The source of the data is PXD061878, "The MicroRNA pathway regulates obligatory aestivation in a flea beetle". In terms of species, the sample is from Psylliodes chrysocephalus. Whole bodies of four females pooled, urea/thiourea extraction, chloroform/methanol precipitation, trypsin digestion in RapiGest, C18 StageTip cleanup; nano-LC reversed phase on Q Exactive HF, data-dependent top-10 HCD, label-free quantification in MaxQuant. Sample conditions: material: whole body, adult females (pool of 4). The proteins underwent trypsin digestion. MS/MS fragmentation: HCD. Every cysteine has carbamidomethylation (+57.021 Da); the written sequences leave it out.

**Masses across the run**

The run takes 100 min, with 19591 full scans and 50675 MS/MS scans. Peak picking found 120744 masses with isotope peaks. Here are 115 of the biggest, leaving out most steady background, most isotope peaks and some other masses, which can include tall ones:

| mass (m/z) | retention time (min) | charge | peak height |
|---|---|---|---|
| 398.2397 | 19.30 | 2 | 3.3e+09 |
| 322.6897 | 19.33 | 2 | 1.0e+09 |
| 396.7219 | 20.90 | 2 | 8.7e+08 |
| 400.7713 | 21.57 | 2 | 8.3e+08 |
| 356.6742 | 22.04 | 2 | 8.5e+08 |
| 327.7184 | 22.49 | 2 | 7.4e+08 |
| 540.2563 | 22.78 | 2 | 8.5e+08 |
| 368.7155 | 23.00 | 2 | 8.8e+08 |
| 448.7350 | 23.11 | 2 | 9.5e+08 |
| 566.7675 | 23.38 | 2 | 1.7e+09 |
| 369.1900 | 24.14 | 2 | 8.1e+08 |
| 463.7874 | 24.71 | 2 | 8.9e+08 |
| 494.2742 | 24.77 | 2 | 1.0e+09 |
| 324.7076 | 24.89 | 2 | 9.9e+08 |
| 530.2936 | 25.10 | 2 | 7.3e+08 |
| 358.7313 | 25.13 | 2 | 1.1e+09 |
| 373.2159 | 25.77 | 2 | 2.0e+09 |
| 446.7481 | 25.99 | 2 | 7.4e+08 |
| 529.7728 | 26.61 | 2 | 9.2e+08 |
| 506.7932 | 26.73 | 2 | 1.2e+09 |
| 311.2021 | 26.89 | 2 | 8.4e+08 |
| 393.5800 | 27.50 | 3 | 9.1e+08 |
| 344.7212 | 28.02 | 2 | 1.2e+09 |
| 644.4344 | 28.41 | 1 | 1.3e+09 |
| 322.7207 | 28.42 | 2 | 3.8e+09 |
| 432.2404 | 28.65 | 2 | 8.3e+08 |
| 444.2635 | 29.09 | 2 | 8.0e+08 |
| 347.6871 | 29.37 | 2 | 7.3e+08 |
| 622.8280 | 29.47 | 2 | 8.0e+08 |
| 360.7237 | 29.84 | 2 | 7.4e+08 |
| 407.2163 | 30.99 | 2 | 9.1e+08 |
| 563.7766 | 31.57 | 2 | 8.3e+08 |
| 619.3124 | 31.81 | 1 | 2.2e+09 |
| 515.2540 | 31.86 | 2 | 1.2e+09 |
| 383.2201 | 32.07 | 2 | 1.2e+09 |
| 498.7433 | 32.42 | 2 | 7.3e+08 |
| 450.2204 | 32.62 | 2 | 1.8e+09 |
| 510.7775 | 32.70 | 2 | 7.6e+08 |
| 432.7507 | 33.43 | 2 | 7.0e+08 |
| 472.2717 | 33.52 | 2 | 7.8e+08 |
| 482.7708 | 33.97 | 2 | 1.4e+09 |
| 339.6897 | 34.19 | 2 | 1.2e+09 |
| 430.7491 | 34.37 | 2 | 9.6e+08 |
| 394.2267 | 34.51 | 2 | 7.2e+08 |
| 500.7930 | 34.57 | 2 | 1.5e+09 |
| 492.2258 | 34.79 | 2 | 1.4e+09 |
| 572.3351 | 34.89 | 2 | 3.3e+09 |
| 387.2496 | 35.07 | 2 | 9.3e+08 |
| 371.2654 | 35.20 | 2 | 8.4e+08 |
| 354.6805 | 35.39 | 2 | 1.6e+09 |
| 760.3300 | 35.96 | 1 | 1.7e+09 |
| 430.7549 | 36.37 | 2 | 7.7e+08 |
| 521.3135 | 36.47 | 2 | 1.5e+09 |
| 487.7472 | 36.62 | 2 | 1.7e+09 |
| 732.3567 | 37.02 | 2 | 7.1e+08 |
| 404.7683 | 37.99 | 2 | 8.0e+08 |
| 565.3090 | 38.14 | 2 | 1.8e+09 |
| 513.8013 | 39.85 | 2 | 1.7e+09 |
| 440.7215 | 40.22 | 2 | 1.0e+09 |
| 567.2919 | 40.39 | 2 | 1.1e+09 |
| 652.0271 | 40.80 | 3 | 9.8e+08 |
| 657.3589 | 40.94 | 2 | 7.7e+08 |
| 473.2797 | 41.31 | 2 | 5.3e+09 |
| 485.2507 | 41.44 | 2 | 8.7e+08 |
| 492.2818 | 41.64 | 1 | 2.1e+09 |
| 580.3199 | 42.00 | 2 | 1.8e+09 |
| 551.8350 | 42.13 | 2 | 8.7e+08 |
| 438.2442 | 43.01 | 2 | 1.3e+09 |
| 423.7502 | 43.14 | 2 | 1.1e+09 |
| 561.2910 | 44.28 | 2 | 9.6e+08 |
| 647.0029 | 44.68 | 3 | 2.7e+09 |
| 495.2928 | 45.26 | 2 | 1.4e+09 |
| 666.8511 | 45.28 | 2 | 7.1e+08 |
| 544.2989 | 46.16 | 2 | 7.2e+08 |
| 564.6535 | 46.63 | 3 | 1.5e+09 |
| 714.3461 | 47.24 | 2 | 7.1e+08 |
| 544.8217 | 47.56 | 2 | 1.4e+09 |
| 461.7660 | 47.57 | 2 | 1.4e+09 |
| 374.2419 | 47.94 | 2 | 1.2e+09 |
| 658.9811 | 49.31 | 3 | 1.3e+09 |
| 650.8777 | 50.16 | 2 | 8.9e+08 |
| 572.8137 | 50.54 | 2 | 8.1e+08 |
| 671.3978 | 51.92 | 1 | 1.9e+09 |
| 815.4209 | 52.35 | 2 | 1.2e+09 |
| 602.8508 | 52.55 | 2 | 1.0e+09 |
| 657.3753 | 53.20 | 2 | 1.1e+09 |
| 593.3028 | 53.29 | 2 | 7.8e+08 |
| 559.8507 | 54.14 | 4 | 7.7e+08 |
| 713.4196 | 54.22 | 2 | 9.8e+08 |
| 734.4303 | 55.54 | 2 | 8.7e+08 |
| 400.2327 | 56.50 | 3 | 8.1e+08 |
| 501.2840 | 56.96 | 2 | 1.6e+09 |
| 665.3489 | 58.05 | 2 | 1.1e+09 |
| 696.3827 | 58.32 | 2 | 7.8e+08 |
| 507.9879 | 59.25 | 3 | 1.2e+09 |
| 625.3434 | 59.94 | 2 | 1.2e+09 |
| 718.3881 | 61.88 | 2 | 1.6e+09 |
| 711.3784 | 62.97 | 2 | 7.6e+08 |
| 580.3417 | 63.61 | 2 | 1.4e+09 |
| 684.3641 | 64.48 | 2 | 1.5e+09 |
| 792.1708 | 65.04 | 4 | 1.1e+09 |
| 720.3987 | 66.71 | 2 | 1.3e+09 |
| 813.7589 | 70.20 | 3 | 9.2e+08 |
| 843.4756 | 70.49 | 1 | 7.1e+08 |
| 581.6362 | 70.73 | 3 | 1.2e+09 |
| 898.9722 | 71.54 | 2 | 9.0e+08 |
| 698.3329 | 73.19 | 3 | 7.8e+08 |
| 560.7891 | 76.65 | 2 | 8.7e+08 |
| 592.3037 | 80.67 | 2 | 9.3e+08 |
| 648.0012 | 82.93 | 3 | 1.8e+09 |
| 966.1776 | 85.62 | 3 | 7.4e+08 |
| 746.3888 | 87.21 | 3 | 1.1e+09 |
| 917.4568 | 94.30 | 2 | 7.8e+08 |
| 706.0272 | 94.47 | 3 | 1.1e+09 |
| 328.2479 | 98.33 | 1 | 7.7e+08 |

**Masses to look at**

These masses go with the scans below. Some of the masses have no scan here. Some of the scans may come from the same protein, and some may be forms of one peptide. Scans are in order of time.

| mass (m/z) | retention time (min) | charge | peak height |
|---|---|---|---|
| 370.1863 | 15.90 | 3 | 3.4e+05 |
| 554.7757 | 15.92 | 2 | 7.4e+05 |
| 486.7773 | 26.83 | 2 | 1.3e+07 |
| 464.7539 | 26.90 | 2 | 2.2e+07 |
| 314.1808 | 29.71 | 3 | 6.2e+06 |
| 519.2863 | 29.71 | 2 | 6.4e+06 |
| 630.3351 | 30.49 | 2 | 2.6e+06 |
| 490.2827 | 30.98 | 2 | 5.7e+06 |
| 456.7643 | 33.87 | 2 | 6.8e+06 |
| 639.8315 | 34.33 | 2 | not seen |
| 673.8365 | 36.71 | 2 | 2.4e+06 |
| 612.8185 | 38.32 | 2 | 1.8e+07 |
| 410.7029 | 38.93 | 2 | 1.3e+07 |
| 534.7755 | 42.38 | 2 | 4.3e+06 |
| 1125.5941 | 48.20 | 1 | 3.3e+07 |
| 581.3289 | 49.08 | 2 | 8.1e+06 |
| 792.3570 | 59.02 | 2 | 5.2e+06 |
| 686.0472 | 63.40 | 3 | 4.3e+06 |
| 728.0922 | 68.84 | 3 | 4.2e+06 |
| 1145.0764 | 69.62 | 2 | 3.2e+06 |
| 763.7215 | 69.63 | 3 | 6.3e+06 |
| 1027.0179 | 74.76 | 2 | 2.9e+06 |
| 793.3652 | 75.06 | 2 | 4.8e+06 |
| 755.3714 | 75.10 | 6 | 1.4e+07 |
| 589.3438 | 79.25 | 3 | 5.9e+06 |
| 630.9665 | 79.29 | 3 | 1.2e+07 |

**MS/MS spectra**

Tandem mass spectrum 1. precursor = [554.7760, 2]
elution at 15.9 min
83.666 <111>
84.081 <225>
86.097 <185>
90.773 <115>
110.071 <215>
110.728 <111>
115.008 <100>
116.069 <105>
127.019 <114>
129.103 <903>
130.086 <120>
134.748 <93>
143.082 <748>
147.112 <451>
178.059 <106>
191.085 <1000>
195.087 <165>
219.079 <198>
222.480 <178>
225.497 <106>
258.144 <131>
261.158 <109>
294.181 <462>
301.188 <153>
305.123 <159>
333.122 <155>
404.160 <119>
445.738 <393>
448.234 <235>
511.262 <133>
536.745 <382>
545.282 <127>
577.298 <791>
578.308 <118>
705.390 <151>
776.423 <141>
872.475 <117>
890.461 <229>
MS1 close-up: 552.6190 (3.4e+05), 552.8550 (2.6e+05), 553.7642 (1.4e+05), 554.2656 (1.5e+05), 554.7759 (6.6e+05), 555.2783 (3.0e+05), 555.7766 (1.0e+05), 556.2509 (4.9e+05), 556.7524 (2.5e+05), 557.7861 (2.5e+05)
Interpreted peaks: 191.085 -> a2 | 129.103 -> y1-H2O | 577.298 -> y5 | 294.181 -> y2 | 147.112 -> y1 | 445.738 -> y8++ | 890.461 -> y8 | 84.081 -> immonium K-NH3 | 219.079 -> b2 | 305.123 -> a3 | 333.122 -> b3 | 705.390 -> y6 | 776.423 -> y7 | 511.262 -> y9++ | 130.086 -> y1-NH3 | 404.160 -> b4
Likeliest peptide: SMNAKPGEFK, 0.99
Protein: Mitochondrial dicarboxylate carrier (PSYICH_LOCUS9761, A0A9P0CWY4)

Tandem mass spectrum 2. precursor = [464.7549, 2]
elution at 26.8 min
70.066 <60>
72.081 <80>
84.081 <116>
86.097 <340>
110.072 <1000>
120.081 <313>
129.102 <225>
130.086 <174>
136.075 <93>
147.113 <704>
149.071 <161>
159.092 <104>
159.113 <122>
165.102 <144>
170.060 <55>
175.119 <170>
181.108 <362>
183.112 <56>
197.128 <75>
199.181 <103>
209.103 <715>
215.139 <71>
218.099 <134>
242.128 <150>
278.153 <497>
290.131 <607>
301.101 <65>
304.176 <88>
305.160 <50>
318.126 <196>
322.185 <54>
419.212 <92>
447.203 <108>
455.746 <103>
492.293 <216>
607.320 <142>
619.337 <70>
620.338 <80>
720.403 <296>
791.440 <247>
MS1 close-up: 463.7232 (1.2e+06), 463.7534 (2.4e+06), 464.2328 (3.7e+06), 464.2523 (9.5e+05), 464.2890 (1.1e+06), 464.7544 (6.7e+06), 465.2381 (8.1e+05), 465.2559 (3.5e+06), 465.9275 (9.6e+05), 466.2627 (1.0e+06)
Interpreted peaks: 110.072 -> immonium H | 209.103 -> b2 | 181.108 -> a2 | 86.097 -> immonium L/I | 120.081 -> immonium F | 720.403 -> y6 | 791.440 -> y7 | 492.293 -> y4 | 175.119 -> y1 | 607.320 -> b6 | 455.746 -> p-H2O++ | 304.176 -> b3-H2O | 322.185 -> b3 | 305.160 -> y2-NH3
Likeliest peptide: HAIDGLFR, 0.99
Protein: Mitochondrial dicarboxylate carrier (PSYICH_LOCUS9761, A0A9P0CWY4)

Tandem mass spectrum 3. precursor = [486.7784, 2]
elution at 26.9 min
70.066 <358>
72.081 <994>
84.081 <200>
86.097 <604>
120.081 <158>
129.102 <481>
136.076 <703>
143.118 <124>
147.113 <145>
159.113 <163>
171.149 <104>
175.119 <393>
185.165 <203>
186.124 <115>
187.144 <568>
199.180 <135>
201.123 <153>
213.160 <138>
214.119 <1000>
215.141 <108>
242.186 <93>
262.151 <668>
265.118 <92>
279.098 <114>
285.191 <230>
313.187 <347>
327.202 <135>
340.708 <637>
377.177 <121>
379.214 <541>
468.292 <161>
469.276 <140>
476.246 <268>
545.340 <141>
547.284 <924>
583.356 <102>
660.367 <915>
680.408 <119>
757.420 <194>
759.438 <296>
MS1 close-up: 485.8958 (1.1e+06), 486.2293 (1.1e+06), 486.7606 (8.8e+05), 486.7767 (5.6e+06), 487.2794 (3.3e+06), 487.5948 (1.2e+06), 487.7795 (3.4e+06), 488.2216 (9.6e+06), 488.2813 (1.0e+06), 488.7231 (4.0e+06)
Interpreted peaks: 214.119 -> b3 | 72.081 -> immonium V | 547.284 -> y5 | 660.367 -> y6 | 262.151 -> y2 | 86.097 -> immonium L/I | 175.119 -> y1 | 313.187 -> b4 | 759.438 -> y7 | 476.246 -> y4 | 285.191 -> a4 | 185.165 -> internal VL-CO | 213.160 -> internal VL | 377.177 -> y3 | 186.124 -> a3
Likeliest peptide: GGVVLAVDSR, 0.99
Protein: Proteasome subunit beta (PSYICH_LOCUS10432, A0A9P0GI51)

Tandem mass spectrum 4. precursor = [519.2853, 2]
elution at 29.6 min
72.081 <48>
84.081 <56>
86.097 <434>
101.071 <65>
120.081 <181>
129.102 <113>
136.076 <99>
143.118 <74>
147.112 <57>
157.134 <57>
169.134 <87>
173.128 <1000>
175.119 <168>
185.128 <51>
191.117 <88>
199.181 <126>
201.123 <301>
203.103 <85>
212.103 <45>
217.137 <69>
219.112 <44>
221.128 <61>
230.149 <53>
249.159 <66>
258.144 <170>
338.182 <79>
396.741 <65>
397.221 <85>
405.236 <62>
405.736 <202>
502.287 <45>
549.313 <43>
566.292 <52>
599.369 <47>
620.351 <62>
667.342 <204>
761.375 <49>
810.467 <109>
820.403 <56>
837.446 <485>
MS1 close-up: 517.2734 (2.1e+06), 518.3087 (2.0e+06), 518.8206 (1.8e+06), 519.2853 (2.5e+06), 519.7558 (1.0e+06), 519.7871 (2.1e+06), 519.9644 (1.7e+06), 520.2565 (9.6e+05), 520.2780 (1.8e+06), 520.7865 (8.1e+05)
Interpreted peaks: 173.128 -> a2 | 837.446 -> y7 | 86.097 -> immonium L/I | 201.123 -> b2 | 667.342 -> y5 | 258.144 -> b3 | 175.119 -> y1 | 136.076 -> immonium Y | 338.182 -> y2 | 230.149 -> a3 | 566.292 -> y4 | 72.081 -> immonium V
Likeliest peptide: TVGITVEYR, 0.99
Protein: 28S ribosomal protein S30, mitochondrial (PSYICH_LOCUS7034, A0A9P0GEA2)

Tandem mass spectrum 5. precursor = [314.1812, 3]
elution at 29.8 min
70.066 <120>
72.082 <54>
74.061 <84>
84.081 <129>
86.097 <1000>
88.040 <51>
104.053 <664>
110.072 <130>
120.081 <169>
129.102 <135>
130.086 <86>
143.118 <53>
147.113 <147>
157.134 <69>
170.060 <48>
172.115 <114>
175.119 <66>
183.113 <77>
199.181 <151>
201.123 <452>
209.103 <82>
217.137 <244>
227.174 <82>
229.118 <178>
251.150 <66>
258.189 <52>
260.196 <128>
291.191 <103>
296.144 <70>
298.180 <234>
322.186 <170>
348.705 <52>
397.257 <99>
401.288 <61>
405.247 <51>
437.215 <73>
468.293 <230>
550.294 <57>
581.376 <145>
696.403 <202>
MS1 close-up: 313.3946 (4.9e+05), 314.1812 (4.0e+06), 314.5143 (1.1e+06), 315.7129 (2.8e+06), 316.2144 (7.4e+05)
Interpreted peaks: 86.097 -> immonium L/I | 104.053 -> immonium M | 201.123 -> internal LD-CO | 217.137 -> a2 | 468.293 -> y4 | 696.403 -> y6 | 229.118 -> internal LD | 322.186 -> internal LAH | 147.113 -> y1 | 581.376 -> y5 | 129.102 -> y1-H2O | 110.072 -> immonium H | 84.081 -> immonium K-NH3 | 260.196 -> y2 | 291.191 -> y5++ | 397.257 -> y3 | 130.086 -> y1-NH3 | 74.061 -> y1++ | 209.103 -> internal AH | 437.215 -> internal DLAH | 251.150 -> internal HI | 348.705 -> y6++ | 405.247 -> y7++ | 88.040 -> immonium D
Likeliest peptide: MLDLAHIK, 0.99
Protein: ATP-binding cassette sub-family E member 1 (PSYICH_LOCUS8465, A0A9P0CXC8)

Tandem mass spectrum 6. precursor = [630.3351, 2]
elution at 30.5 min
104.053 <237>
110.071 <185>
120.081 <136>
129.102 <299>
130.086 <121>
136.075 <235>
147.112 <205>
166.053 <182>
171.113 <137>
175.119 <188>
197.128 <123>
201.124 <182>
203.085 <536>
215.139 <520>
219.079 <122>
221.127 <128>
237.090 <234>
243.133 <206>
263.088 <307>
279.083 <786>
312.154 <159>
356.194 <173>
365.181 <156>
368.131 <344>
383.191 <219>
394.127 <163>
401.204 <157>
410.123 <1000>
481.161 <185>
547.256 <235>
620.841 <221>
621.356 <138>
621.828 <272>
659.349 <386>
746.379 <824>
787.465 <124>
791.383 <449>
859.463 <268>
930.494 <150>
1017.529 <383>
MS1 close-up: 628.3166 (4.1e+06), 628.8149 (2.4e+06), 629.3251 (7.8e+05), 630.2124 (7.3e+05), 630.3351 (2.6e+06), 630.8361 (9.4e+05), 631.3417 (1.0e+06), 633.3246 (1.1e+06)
Interpreted peaks: 746.379 -> y7 | 215.139 -> a2 | 659.349 -> y6 | 1017.529 -> y10 | 621.828 -> p-NH3++ | 859.463 -> y8 | 383.191 -> b4-H2O | 243.133 -> b2 | 175.119 -> y1 | 312.154 -> b3-H2O | 401.204 -> b4 | 365.181 -> y7-NH3++ | 930.494 -> y9
Likeliest peptide: EISALSGGELQR, 0.99
Protein: ATP-binding cassette sub-family E member 1 (PSYICH_LOCUS8465, A0A9P0CXC8)

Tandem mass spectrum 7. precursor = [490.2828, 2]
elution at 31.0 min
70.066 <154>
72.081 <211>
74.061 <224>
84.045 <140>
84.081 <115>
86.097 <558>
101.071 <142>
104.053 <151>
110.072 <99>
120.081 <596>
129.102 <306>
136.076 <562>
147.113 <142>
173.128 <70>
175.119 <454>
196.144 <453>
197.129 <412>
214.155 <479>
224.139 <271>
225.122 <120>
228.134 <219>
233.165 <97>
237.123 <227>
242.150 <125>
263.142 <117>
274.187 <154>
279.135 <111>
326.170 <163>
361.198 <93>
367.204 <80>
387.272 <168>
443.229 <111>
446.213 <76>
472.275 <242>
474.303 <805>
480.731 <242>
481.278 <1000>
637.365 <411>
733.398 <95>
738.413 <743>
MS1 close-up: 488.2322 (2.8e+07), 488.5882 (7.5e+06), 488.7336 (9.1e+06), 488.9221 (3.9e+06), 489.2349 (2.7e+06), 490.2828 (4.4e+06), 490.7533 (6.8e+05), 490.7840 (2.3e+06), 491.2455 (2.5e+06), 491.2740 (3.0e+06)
Interpreted peaks: 481.278 -> p-H2O++ | 474.303 -> y4 | 738.413 -> y6 | 136.076 -> immonium Y | 86.097 -> immonium L/I | 214.155 -> a2 | 175.119 -> y1 | 637.365 -> y5 | 224.139 -> b2-H2O | 74.061 -> immonium T | 72.081 -> immonium V | 387.272 -> y3 | 326.170 -> b3-NH3 | 274.187 -> y2 | 101.071 -> a1 | 84.045 -> immonium Q-NH3 | 242.150 -> b2 | 225.122 -> b2-NH3 | 361.198 -> y6-NH3++
Likeliest peptide: QLTYSLVR, 0.99
Protein: Mitochondrial dicarboxylate carrier (PSYICH_LOCUS9761, A0A9P0CWY4)

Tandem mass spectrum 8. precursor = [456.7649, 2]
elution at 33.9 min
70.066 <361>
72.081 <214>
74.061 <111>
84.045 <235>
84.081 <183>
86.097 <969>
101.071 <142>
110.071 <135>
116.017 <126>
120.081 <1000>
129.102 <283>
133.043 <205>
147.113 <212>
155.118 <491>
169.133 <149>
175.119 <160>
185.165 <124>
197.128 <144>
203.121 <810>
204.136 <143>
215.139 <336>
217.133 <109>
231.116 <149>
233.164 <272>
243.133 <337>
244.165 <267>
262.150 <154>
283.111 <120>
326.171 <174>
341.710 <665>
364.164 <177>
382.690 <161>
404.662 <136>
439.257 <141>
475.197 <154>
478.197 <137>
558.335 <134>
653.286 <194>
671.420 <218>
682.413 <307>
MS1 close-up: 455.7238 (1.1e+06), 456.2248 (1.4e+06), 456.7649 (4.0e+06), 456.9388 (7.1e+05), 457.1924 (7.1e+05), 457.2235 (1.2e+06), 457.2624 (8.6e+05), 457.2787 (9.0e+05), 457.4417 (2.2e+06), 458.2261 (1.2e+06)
Interpreted peaks: no assignments
Likeliest peptide: no confident match

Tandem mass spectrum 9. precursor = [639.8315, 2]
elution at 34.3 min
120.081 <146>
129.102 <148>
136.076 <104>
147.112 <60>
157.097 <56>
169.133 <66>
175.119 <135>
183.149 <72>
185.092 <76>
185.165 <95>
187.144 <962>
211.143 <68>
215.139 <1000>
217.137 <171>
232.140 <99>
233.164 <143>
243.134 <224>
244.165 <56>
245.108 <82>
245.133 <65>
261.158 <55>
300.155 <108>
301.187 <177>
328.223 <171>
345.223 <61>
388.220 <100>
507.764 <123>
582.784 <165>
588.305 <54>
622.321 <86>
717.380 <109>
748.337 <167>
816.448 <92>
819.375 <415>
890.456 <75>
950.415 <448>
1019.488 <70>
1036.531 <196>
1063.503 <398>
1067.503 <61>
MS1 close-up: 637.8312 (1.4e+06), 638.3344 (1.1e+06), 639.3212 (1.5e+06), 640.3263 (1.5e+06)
Interpreted peaks: 215.139 -> a2 | 243.134 -> b2 | 1036.531 -> y10 | 301.187 -> y3 | 129.102 -> y1-H2O | 717.380 -> y7 | 300.155 -> b3 | 136.076 -> immonium Y | 388.220 -> y4 | 816.448 -> y8 | 147.112 -> y1
Likeliest peptide: LEGYVDTLSPGK, 0.99
Protein: Contactin (PSYICH_LOCUS4697, A0A9P0CJN8)
Apparently also in the isolation window: TIIMACNEIGR, 2+, precursor 639.32. Ions: 175.119 -> y1 | 232.140 -> y2 | 328.223 -> b3 | 345.223 -> y3 | 748.337 -> y6 | 819.375 -> y7 | 950.415 -> y8 | 1063.503 -> y9

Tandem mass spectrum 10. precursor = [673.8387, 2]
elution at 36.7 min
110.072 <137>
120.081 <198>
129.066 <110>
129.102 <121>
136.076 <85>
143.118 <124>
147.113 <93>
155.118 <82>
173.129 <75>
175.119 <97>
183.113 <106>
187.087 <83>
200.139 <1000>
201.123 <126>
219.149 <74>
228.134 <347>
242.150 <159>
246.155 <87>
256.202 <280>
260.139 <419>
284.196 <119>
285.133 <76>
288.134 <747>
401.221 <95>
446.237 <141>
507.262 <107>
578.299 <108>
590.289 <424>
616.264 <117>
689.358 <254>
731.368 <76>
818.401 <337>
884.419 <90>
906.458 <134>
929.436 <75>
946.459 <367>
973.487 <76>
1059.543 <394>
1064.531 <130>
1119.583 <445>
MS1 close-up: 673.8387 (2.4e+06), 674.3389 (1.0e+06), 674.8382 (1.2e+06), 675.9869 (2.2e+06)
Interpreted peaks: 288.134 -> b2 | 590.289 -> y6 | 260.139 -> a2 | 1059.543 -> y10 | 946.459 -> y9 | 818.401 -> y8 | 689.358 -> y7 | 242.150 -> internal LQ | 446.237 -> y4 | 175.119 -> y1 | 401.221 -> b3 | 884.419 -> b8-NH3 | 929.436 -> y9-NH3
Likeliest peptide: TWLQEVGSPSSR, 0.99
Protein: acylphosphatase (PSYICH_LOCUS10385, A0A9P0D1R3)

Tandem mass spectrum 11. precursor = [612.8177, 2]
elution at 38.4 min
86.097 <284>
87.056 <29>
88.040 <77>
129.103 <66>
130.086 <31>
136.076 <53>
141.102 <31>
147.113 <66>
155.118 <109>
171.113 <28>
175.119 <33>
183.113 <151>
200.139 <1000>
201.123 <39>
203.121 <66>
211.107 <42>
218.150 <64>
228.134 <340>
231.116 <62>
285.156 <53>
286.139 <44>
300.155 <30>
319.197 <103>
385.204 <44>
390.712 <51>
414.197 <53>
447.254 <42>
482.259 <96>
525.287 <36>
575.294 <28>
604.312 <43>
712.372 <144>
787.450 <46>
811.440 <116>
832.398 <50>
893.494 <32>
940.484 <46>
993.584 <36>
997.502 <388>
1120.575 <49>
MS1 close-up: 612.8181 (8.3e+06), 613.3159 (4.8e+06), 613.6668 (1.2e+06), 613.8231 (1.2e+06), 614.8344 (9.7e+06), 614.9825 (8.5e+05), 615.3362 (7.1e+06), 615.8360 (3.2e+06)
Interpreted peaks: 200.139 -> a2 | 997.502 -> y9 | 228.134 -> b2 | 86.097 -> immonium L/I | 712.372 -> y6 | 811.440 -> y7 | 319.197 -> y3 | 482.259 -> y4 | 147.113 -> y1 | 129.103 -> y1-H2O | 203.121 -> internal VM-CO | 218.150 -> y2 | 231.116 -> internal VM | 285.156 -> b3 | 136.076 -> immonium Y | 414.197 -> b4 | 940.484 -> y8 | 286.139 -> internal GEV | 604.312 -> p-NH3++ | 211.107 -> b2-NH3 | 201.123 -> y2-NH3 | 130.086 -> y1-NH3 | 300.155 -> internal LGE | 87.056 -> a1 | 171.113 -> internal LG
Likeliest peptide: NLGEVVMYTAK, 0.99
Protein: Mitochondrial dicarboxylate carrier (PSYICH_LOCUS9761, A0A9P0CWY4)

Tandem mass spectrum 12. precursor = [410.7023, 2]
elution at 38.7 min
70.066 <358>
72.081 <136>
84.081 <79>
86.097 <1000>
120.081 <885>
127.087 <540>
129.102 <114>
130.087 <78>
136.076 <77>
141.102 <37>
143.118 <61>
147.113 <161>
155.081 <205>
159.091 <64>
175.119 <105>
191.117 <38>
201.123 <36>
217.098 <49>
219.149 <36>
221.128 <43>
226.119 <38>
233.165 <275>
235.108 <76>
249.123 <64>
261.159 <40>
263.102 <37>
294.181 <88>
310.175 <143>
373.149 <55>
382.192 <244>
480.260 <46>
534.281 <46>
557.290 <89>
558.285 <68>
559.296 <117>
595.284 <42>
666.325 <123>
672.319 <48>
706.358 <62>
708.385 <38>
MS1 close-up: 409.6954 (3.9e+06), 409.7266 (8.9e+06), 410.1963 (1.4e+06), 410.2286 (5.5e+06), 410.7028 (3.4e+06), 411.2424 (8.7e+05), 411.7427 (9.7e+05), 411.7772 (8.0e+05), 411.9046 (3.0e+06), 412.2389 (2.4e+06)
Interpreted peaks: 120.081 -> immonium F | 127.087 -> a2 | 70.066 -> immonium P | 382.192 -> y6++ | 155.081 -> b2 | 147.113 -> y1 | 666.325 -> y5 | 129.102 -> y1-H2O | 294.181 -> y2 | 84.081 -> immonium K-NH3 | 130.087 -> y1-NH3 | 159.091 -> immonium W | 373.149 -> internal ADW | 480.260 -> y3 | 595.284 -> y4 | 226.119 -> b3
Likeliest peptide: GPADWFK, 0.99
Protein: Tetraspanin (PSYICH_LOCUS15397, A0A9P0GL36)

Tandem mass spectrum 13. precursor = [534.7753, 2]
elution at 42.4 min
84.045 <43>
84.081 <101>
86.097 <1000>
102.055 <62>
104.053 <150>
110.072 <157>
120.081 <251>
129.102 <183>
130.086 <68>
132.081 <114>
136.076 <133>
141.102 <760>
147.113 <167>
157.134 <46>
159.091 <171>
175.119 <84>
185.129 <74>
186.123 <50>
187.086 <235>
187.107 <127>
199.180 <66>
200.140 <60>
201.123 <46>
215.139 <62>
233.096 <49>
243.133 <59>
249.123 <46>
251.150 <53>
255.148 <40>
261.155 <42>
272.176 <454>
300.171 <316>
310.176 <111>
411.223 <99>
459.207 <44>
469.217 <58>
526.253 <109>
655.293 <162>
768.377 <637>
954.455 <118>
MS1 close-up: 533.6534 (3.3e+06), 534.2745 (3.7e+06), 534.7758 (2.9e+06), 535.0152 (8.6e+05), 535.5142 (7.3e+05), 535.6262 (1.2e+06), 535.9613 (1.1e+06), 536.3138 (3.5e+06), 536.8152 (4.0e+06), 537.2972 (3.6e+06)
Interpreted peaks: 86.097 -> immonium L/I | 768.377 -> y6 | 272.176 -> a2 | 300.171 -> b2 | 129.102 -> y1-H2O | 159.091 -> immonium W | 147.113 -> y1 | 655.293 -> y5 | 136.076 -> immonium Y | 954.455 -> y7 | 310.176 -> y2 | 526.253 -> y4 | 84.081 -> immonium K-NH3 | 411.223 -> y3 | 130.086 -> y1-NH3 | 102.055 -> immonium E | 215.139 -> internal LE-CO | 243.133 -> internal LE | 469.217 -> y7-NH3++ | 459.207 -> internal LEDT | 84.045 -> immonium E-H2O
Likeliest peptide: LWLEDTYK at M+1, 0.99
Protein: 28S ribosomal protein S30, mitochondrial (PSYICH_LOCUS7034, A0A9P0GEA2)

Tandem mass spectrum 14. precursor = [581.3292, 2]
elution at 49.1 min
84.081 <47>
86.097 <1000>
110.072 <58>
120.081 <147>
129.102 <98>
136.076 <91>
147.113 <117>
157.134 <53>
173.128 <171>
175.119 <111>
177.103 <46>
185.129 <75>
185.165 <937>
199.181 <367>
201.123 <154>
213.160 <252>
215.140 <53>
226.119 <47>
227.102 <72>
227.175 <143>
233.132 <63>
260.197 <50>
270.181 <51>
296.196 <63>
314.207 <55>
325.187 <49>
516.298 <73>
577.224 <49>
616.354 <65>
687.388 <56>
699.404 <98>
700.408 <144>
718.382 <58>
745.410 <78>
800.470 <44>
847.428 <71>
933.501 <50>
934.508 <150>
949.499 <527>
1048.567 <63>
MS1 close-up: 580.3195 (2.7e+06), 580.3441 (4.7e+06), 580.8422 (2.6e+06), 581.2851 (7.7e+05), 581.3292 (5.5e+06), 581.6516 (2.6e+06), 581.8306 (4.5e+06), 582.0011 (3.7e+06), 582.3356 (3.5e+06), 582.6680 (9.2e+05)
Interpreted peaks: 86.097 -> immonium L/I | 185.165 -> a2 | 949.499 -> y8 | 199.181 -> internal IL-CO | 213.160 -> b2 | 120.081 -> immonium F | 227.175 -> internal IL | 147.113 -> y1 | 129.102 -> y1-H2O | 745.410 -> y6 | 1048.567 -> y9 | 270.181 -> b3 | 260.197 -> y2 | 84.081 -> immonium K-NH3
Likeliest peptide: LVGFNEEILK, 0.99
Protein: 28S ribosomal protein S30, mitochondrial (PSYICH_LOCUS7034, A0A9P0GEA2)

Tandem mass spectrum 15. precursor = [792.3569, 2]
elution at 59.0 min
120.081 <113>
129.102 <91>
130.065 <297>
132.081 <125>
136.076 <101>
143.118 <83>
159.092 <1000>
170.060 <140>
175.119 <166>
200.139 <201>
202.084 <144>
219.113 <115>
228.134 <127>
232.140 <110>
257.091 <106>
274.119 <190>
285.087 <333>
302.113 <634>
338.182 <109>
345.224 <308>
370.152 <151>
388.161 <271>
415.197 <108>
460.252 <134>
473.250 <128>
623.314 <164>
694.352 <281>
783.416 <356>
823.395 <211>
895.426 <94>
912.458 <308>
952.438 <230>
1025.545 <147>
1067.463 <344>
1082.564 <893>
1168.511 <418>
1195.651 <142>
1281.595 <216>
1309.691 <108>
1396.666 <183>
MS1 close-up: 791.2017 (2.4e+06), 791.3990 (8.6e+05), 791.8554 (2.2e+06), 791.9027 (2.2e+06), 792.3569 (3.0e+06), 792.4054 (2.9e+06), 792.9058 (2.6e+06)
Interpreted peaks: 159.092 -> immonium W | 302.113 -> b2 | 1168.511 -> y10 | 1067.463 -> y9 | 345.224 -> y3 | 694.352 -> y6 | 952.438 -> y8 | 1281.595 -> y11 | 823.395 -> y7 | 274.119 -> a2 | 175.119 -> y1 | 623.314 -> y5 | 460.252 -> y4 | 232.140 -> y2 | 415.197 -> b3 | 136.076 -> immonium Y
Likeliest peptide: WDLTDEEAYDLGR at M+1, 0.99
Protein: Proteasome subunit beta (PSYICH_LOCUS10432, A0A9P0GI51)

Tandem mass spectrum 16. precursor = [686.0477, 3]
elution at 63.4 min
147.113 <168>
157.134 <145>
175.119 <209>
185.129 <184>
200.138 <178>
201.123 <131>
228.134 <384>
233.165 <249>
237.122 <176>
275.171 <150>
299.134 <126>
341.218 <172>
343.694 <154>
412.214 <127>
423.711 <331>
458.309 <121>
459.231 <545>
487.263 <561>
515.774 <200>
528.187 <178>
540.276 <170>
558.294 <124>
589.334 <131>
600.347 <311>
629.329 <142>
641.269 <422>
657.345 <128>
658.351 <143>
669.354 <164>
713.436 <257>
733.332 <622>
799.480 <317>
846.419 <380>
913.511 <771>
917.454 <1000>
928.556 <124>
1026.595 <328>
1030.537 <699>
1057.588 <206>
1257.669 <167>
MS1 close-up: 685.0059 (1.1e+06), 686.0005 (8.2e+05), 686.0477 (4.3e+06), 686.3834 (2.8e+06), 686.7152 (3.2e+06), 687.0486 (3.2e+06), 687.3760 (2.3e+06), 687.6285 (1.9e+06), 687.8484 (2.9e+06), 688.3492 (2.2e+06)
Interpreted peaks: 917.454 -> b8 | 913.511 -> y8 | 1030.537 -> b9 | 733.332 -> b6 | 459.231 -> b8++ | 228.134 -> internal IN | 846.419 -> b7 | 423.711 -> b7++ | 1026.595 -> y9 | 515.774 -> b9++ | 185.129 -> internal AI | 200.138 -> internal IN-CO | 341.218 -> internal IIN | 540.276 -> internal PSNLQ | 147.113 -> y1 | 1257.669 -> b11 | 669.354 -> y6-NH3 | 343.694 -> y6++ | 275.171 -> y2 | 157.134 -> internal AI-CO | 629.329 -> b11++ | 589.334 -> y5 | 299.134 -> internal PSN | 558.294 -> internal PFEAI
Likeliest peptide: KCPFEAIAIINLPSNLQK, 0.99
Protein: ATP-binding cassette sub-family E member 1 (PSYICH_LOCUS8465, A0A9P0CXC8)

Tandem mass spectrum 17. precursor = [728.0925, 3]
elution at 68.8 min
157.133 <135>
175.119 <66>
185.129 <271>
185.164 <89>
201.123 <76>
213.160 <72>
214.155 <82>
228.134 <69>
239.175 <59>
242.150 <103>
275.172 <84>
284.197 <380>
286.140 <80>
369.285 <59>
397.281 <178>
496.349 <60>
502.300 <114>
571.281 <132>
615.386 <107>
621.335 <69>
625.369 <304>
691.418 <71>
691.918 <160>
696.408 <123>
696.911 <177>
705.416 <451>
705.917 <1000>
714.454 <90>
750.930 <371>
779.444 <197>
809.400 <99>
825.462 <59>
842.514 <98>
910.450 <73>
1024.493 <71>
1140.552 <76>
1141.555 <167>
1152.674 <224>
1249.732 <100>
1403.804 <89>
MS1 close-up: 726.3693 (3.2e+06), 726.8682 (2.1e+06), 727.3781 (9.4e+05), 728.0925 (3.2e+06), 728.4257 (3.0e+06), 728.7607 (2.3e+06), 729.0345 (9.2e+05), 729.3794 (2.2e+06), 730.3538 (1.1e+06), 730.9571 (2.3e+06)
Interpreted peaks: 284.197 -> b3 | 750.930 -> y15++ | 625.369 -> y12++ | 185.129 -> b2 | 1152.674 -> y11 | 779.444 -> y16++ | 397.281 -> b4 | 157.133 -> a2 | 502.300 -> y4 | 615.386 -> y5 | 242.150 -> internal IQ | 1249.732 -> y12 | 842.514 -> y7 | 714.454 -> y6 | 185.164 -> internal LV-CO | 1403.804 -> y14 | 275.172 -> y2 | 214.155 -> internal IQ-CO | 286.140 -> internal VEG | 213.160 -> internal LV | 228.134 -> internal VQ | 496.349 -> b5 | 369.285 -> a4
Likeliest peptide: ALVIVEGPPGPPGGVQVLNIQK, 0.99
Protein: Contactin (PSYICH_LOCUS4697, A0A9P0CJN8)

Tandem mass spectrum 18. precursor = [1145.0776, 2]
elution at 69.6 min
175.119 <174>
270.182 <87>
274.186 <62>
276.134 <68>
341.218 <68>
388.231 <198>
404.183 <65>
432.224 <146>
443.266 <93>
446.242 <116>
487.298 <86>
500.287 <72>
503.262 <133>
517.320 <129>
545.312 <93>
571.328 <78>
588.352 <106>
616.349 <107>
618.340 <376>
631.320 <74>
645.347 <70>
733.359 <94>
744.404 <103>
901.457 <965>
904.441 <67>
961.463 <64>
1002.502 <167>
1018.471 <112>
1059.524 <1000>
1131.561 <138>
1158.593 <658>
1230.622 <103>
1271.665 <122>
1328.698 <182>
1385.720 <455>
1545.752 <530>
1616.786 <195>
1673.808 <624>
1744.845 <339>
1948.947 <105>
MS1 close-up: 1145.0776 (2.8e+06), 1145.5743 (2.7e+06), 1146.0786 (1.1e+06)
Interpreted peaks: 1059.524 -> y10 | 901.457 -> y8 | 1158.593 -> y11 | 1673.808 -> y17 | 1545.752 -> y15 | 1385.720 -> y14 | 618.340 -> y5 | 1744.845 -> y18 | 388.231 -> y3 | 1616.786 -> y16 | 1328.698 -> y13 | 175.119 -> y1 | 1002.502 -> y9 | 1131.561 -> b13 | 1271.665 -> y12 | 1018.471 -> b12 | 616.349 -> b7 | 588.352 -> a7 | 1948.947 -> y20 | 1230.622 -> b14 | 744.404 -> b9 | 733.359 -> y6 | 545.312 -> b6 | 270.182 -> b3 | 487.298 -> y4 | 276.134 -> internal AGF | 341.218 -> b4 | 904.441 -> b10 | 961.463 -> b11 | 274.186 -> y2
Likeliest peptide: VGIAGFAGACGGIVGTPADMVNVR, 0.99
Protein: Mitochondrial dicarboxylate carrier (PSYICH_LOCUS9761, A0A9P0CWY4)

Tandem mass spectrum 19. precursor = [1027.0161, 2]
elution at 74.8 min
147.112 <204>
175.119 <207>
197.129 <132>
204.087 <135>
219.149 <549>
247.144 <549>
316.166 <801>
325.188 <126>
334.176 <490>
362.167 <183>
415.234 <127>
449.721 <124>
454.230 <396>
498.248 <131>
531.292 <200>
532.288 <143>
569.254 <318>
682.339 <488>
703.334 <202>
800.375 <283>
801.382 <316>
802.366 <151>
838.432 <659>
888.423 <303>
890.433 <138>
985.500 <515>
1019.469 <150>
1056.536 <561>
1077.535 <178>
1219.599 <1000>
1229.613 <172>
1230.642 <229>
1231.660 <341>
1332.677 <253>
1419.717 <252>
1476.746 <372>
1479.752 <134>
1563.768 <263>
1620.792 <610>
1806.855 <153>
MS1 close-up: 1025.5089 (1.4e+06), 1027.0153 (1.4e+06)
Interpreted peaks: 1219.599 -> y11 | 316.166 -> b3-H2O | 838.432 -> y8 | 1620.792 -> y16 | 1056.536 -> y10 | 247.144 -> b2 | 219.149 -> a2 | 985.500 -> y9 | 334.176 -> b3 | 682.339 -> y6 | 454.230 -> y4 | 1476.746 -> y14 | 569.254 -> y5 | 1563.768 -> y15 | 1332.677 -> y12 | 1419.717 -> y13 | 147.112 -> y1 | 415.234 -> b4-H2O
Likeliest peptide: VFSVGSGSIYAFGVLDSGYK, 0.99
Protein: Proteasome subunit beta (PSYICH_LOCUS10432, A0A9P0GI51)

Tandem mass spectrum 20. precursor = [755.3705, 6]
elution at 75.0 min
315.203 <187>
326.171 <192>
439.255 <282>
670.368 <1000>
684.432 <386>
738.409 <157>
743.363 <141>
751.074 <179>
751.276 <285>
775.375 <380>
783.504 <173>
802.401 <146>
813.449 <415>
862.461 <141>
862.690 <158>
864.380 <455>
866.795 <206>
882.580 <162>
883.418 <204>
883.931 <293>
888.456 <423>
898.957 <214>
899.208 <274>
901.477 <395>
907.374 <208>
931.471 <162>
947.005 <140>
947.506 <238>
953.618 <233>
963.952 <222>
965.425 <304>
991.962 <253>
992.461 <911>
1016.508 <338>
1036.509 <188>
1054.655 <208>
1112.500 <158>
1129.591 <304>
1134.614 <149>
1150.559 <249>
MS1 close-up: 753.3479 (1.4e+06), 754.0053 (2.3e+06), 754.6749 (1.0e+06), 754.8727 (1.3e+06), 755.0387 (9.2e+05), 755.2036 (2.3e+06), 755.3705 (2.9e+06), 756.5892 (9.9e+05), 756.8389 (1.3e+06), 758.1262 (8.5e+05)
Interpreted peaks: no assignments
Likeliest peptide: not identified

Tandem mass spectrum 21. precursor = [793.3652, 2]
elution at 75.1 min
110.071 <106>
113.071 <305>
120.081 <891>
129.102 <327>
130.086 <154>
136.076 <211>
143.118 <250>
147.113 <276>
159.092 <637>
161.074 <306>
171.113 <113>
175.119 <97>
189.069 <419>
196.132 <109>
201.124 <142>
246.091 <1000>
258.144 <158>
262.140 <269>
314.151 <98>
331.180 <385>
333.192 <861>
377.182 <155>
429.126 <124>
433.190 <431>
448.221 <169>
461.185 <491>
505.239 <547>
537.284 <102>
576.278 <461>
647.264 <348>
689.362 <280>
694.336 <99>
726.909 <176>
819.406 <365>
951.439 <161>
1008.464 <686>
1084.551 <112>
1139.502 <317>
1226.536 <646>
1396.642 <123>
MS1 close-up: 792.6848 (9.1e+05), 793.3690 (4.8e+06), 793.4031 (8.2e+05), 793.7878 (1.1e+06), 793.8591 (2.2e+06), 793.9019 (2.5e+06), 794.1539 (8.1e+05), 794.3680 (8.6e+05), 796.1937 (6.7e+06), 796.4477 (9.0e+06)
Interpreted peaks: 246.091 -> b3 | 1008.464 -> y9 | 1226.536 -> y11 | 159.092 -> immonium W | 505.239 -> y4 | 576.278 -> y5 | 433.190 -> internal GMML | 189.069 -> b2 | 129.102 -> y1-H2O | 1139.502 -> y10 | 161.074 -> a2 | 689.362 -> y6 | 147.113 -> y1 | 262.140 -> y2 | 143.118 -> internal GL-CO | 448.221 -> y3 | 951.439 -> y8 | 258.144 -> internal GLS | 130.086 -> y1-NH3 | 201.124 -> internal LS | 1396.642 -> y13 | 171.113 -> internal GL
Likeliest peptide: GMGLSMGMMLAGWDK at M+1, 0.90
Protein: Proteasome subunit beta (PSYICH_LOCUS10432, A0A9P0GI51)

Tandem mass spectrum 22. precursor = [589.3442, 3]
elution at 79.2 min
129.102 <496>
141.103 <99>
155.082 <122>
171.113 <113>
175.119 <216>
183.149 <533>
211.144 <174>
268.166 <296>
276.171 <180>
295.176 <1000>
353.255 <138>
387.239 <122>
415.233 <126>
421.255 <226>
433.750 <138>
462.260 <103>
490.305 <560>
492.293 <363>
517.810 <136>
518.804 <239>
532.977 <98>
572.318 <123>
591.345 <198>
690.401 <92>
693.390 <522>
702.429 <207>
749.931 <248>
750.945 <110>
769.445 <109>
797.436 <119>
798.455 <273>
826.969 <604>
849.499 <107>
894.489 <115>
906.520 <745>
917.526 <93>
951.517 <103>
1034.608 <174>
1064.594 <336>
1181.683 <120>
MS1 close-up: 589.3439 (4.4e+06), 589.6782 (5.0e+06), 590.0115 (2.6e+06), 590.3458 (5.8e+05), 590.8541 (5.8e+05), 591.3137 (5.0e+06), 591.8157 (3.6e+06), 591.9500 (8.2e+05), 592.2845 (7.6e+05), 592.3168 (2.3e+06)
Interpreted peaks: 295.176 -> y5++ | 906.520 -> y8 | 826.969 -> y15++ | 183.149 -> internal PL-CO | 693.390 -> y12++ | 492.293 -> y4 | 1064.594 -> b10 | 268.166 -> b3 | 798.455 -> y14++ | 749.931 -> y13++ | 421.255 -> y3 | 175.119 -> y1 | 702.429 -> y6 | 591.345 -> y10++ | 276.171 -> internal FK | 211.144 -> internal PL | 1034.608 -> y9 | 517.810 -> y9++ | 415.233 -> internal PLGF | 572.318 -> y5-NH3 | 155.082 -> internal GP | 1181.683 -> y10 | 171.113 -> b2 | 849.499 -> y7 | 917.526 -> b9 | 690.401 -> internal PLGFFK
Likeliest peptide: LGPLGFFKGFIPAFVR, 0.99
Protein: Mitochondrial dicarboxylate carrier (PSYICH_LOCUS9761, A0A9P0CWY4)

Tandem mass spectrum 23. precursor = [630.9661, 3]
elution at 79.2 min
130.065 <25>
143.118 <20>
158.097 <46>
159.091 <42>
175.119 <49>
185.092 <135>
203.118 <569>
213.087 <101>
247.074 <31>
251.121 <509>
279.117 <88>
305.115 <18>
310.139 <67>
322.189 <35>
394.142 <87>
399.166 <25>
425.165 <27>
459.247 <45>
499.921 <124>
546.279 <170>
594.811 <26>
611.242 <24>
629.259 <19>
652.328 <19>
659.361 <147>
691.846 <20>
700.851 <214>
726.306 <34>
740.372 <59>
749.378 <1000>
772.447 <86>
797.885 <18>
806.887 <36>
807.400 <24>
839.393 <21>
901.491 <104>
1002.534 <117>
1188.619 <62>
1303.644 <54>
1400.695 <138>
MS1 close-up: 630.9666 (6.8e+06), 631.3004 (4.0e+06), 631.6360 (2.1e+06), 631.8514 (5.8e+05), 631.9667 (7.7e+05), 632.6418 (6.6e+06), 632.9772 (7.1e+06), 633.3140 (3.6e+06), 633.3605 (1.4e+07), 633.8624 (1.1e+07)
Interpreted peaks: 749.378 -> y12++ | 251.121 -> a2 | 700.851 -> y11++ | 546.279 -> y4 | 659.361 -> y5 | 1400.695 -> y11 | 185.092 -> internal DP-CO | 499.921 -> y12+++ | 1002.534 -> y8 | 901.491 -> y7 | 213.087 -> internal DP | 279.117 -> b2 | 394.142 -> b3 | 772.447 -> y6 | 310.139 -> internal DPP | 1188.619 -> y9 | 740.372 -> y12-H2O++ | 1303.644 -> y10 | 175.119 -> y1 | 459.247 -> y3 | 159.091 -> immonium W | 806.887 -> y13++ | 322.189 -> y2 | 726.306 -> internal PPDWTE | 247.074 -> internal MD | 425.165 -> internal DPPD | 594.811 -> y9++ | 399.166 -> internal PDW | 691.846 -> y11-H2O++ | 629.259 -> internal PDWTE | 652.328 -> y10++ | 797.885 -> y13-H2O++
Likeliest peptide: FMDPPDWTEILSHFR, 0.99
Protein: ATP-binding cassette sub-family E member 1 (PSYICH_LOCUS8465, A0A9P0CXC8)

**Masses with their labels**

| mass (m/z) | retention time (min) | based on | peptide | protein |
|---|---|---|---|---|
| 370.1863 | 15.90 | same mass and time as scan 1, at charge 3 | SMNAKPGEFK | Mitochondrial dicarboxylate carrier (A0A9P0CWY4) |
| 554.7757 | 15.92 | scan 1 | SMNAKPGEFK | Mitochondrial dicarboxylate carrier (A0A9P0CWY4) |
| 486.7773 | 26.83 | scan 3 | GGVVLAVDSR | Proteasome subunit beta (A0A9P0GI51) |
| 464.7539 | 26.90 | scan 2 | HAIDGLFR | Mitochondrial dicarboxylate carrier (A0A9P0CWY4) |
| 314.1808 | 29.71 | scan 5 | MLDLAHIK | ATP-binding cassette sub-family E member 1 (A0A9P0CXC8) |
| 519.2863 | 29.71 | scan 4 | TVGITVEYR | 28S ribosomal protein S30, mitochondrial (A0A9P0GEA2) |
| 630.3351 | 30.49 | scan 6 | EISALSGGELQR | ATP-binding cassette sub-family E member 1 (A0A9P0CXC8) |
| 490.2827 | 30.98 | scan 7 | QLTYSLVR | Mitochondrial dicarboxylate carrier (A0A9P0CWY4) |
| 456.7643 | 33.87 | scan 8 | unknown | - |
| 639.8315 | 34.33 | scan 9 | LEGYVDTLSPGK | Contactin (A0A9P0CJN8) |
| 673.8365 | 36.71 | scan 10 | TWLQEVGSPSSR | acylphosphatase (A0A9P0D1R3) |
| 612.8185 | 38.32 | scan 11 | NLGEVVMYTAK | Mitochondrial dicarboxylate carrier (A0A9P0CWY4) |
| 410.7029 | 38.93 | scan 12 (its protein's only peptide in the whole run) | GPADWFK | Tetraspanin (A0A9P0GL36) (rests on one peptide) |
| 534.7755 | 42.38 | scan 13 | LWLEDTYK at M+1 | 28S ribosomal protein S30, mitochondrial (A0A9P0GEA2) |
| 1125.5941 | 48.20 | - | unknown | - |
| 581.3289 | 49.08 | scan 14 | LVGFNEEILK | 28S ribosomal protein S30, mitochondrial (A0A9P0GEA2) |
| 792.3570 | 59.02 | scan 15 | WDLTDEEAYDLGR at M+1 | Proteasome subunit beta (A0A9P0GI51) |
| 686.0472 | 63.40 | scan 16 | KCPFEAIAIINLPSNLQK | ATP-binding cassette sub-family E member 1 (A0A9P0CXC8) |
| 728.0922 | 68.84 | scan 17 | ALVIVEGPPGPPGGVQVLNIQK | Contactin (A0A9P0CJN8) |
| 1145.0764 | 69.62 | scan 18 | VGIAGFAGACGGIVGTPADMVNVR | Mitochondrial dicarboxylate carrier (A0A9P0CWY4) |
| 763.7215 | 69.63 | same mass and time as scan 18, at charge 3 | VGIAGFAGACGGIVGTPADMVNVR | Mitochondrial dicarboxylate carrier (A0A9P0CWY4) |
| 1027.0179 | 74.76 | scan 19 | VFSVGSGSIYAFGVLDSGYK | Proteasome subunit beta (A0A9P0GI51) |
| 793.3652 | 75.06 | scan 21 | GMGLSMGMMLAGWDK at M+1 | Proteasome subunit beta (A0A9P0GI51) |
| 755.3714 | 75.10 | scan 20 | unknown | - |
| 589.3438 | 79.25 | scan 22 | LGPLGFFKGFIPAFVR | Mitochondrial dicarboxylate carrier (A0A9P0CWY4) |
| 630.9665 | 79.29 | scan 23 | FMDPPDWTEILSHFR | ATP-binding cassette sub-family E member 1 (A0A9P0CXC8) |

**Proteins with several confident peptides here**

- Scans 1, 2, 7, 11, 18 and 22: 6 peptides of Mitochondrial dicarboxylate carrier (PSYICH_LOCUS9761, A0A9P0CWY4). These scans cover residues 72-79, 99-122, 139-146 and 223-259 of its 283 residues.
- Scans 3, 15, 19 and 21: 4 peptides of Proteasome subunit beta (PSYICH_LOCUS10432, A0A9P0GI51). These scans cover residues 80-89, 162-176 and 195-227 of its 279 residues.
- Scans 4, 13 and 14: 3 peptides of 28S ribosomal protein S30, mitochondrial (PSYICH_LOCUS7034, A0A9P0GEA2). These scans cover residues 335-343, 472-481 and 520-527 of its 608 residues.
- Scans 5, 6, 16 and 23: 4 peptides of ATP-binding cassette sub-family E member 1 (PSYICH_LOCUS8465, A0A9P0CXC8). These scans cover residues 72-89, 142-156, 211-218 and 221-232 of its 608 residues.
- Scans 9 and 17: 2 peptides of Contactin (PSYICH_LOCUS4697, A0A9P0CJN8). These scans cover residues 865-886 and 1250-1261 of its 1320 residues.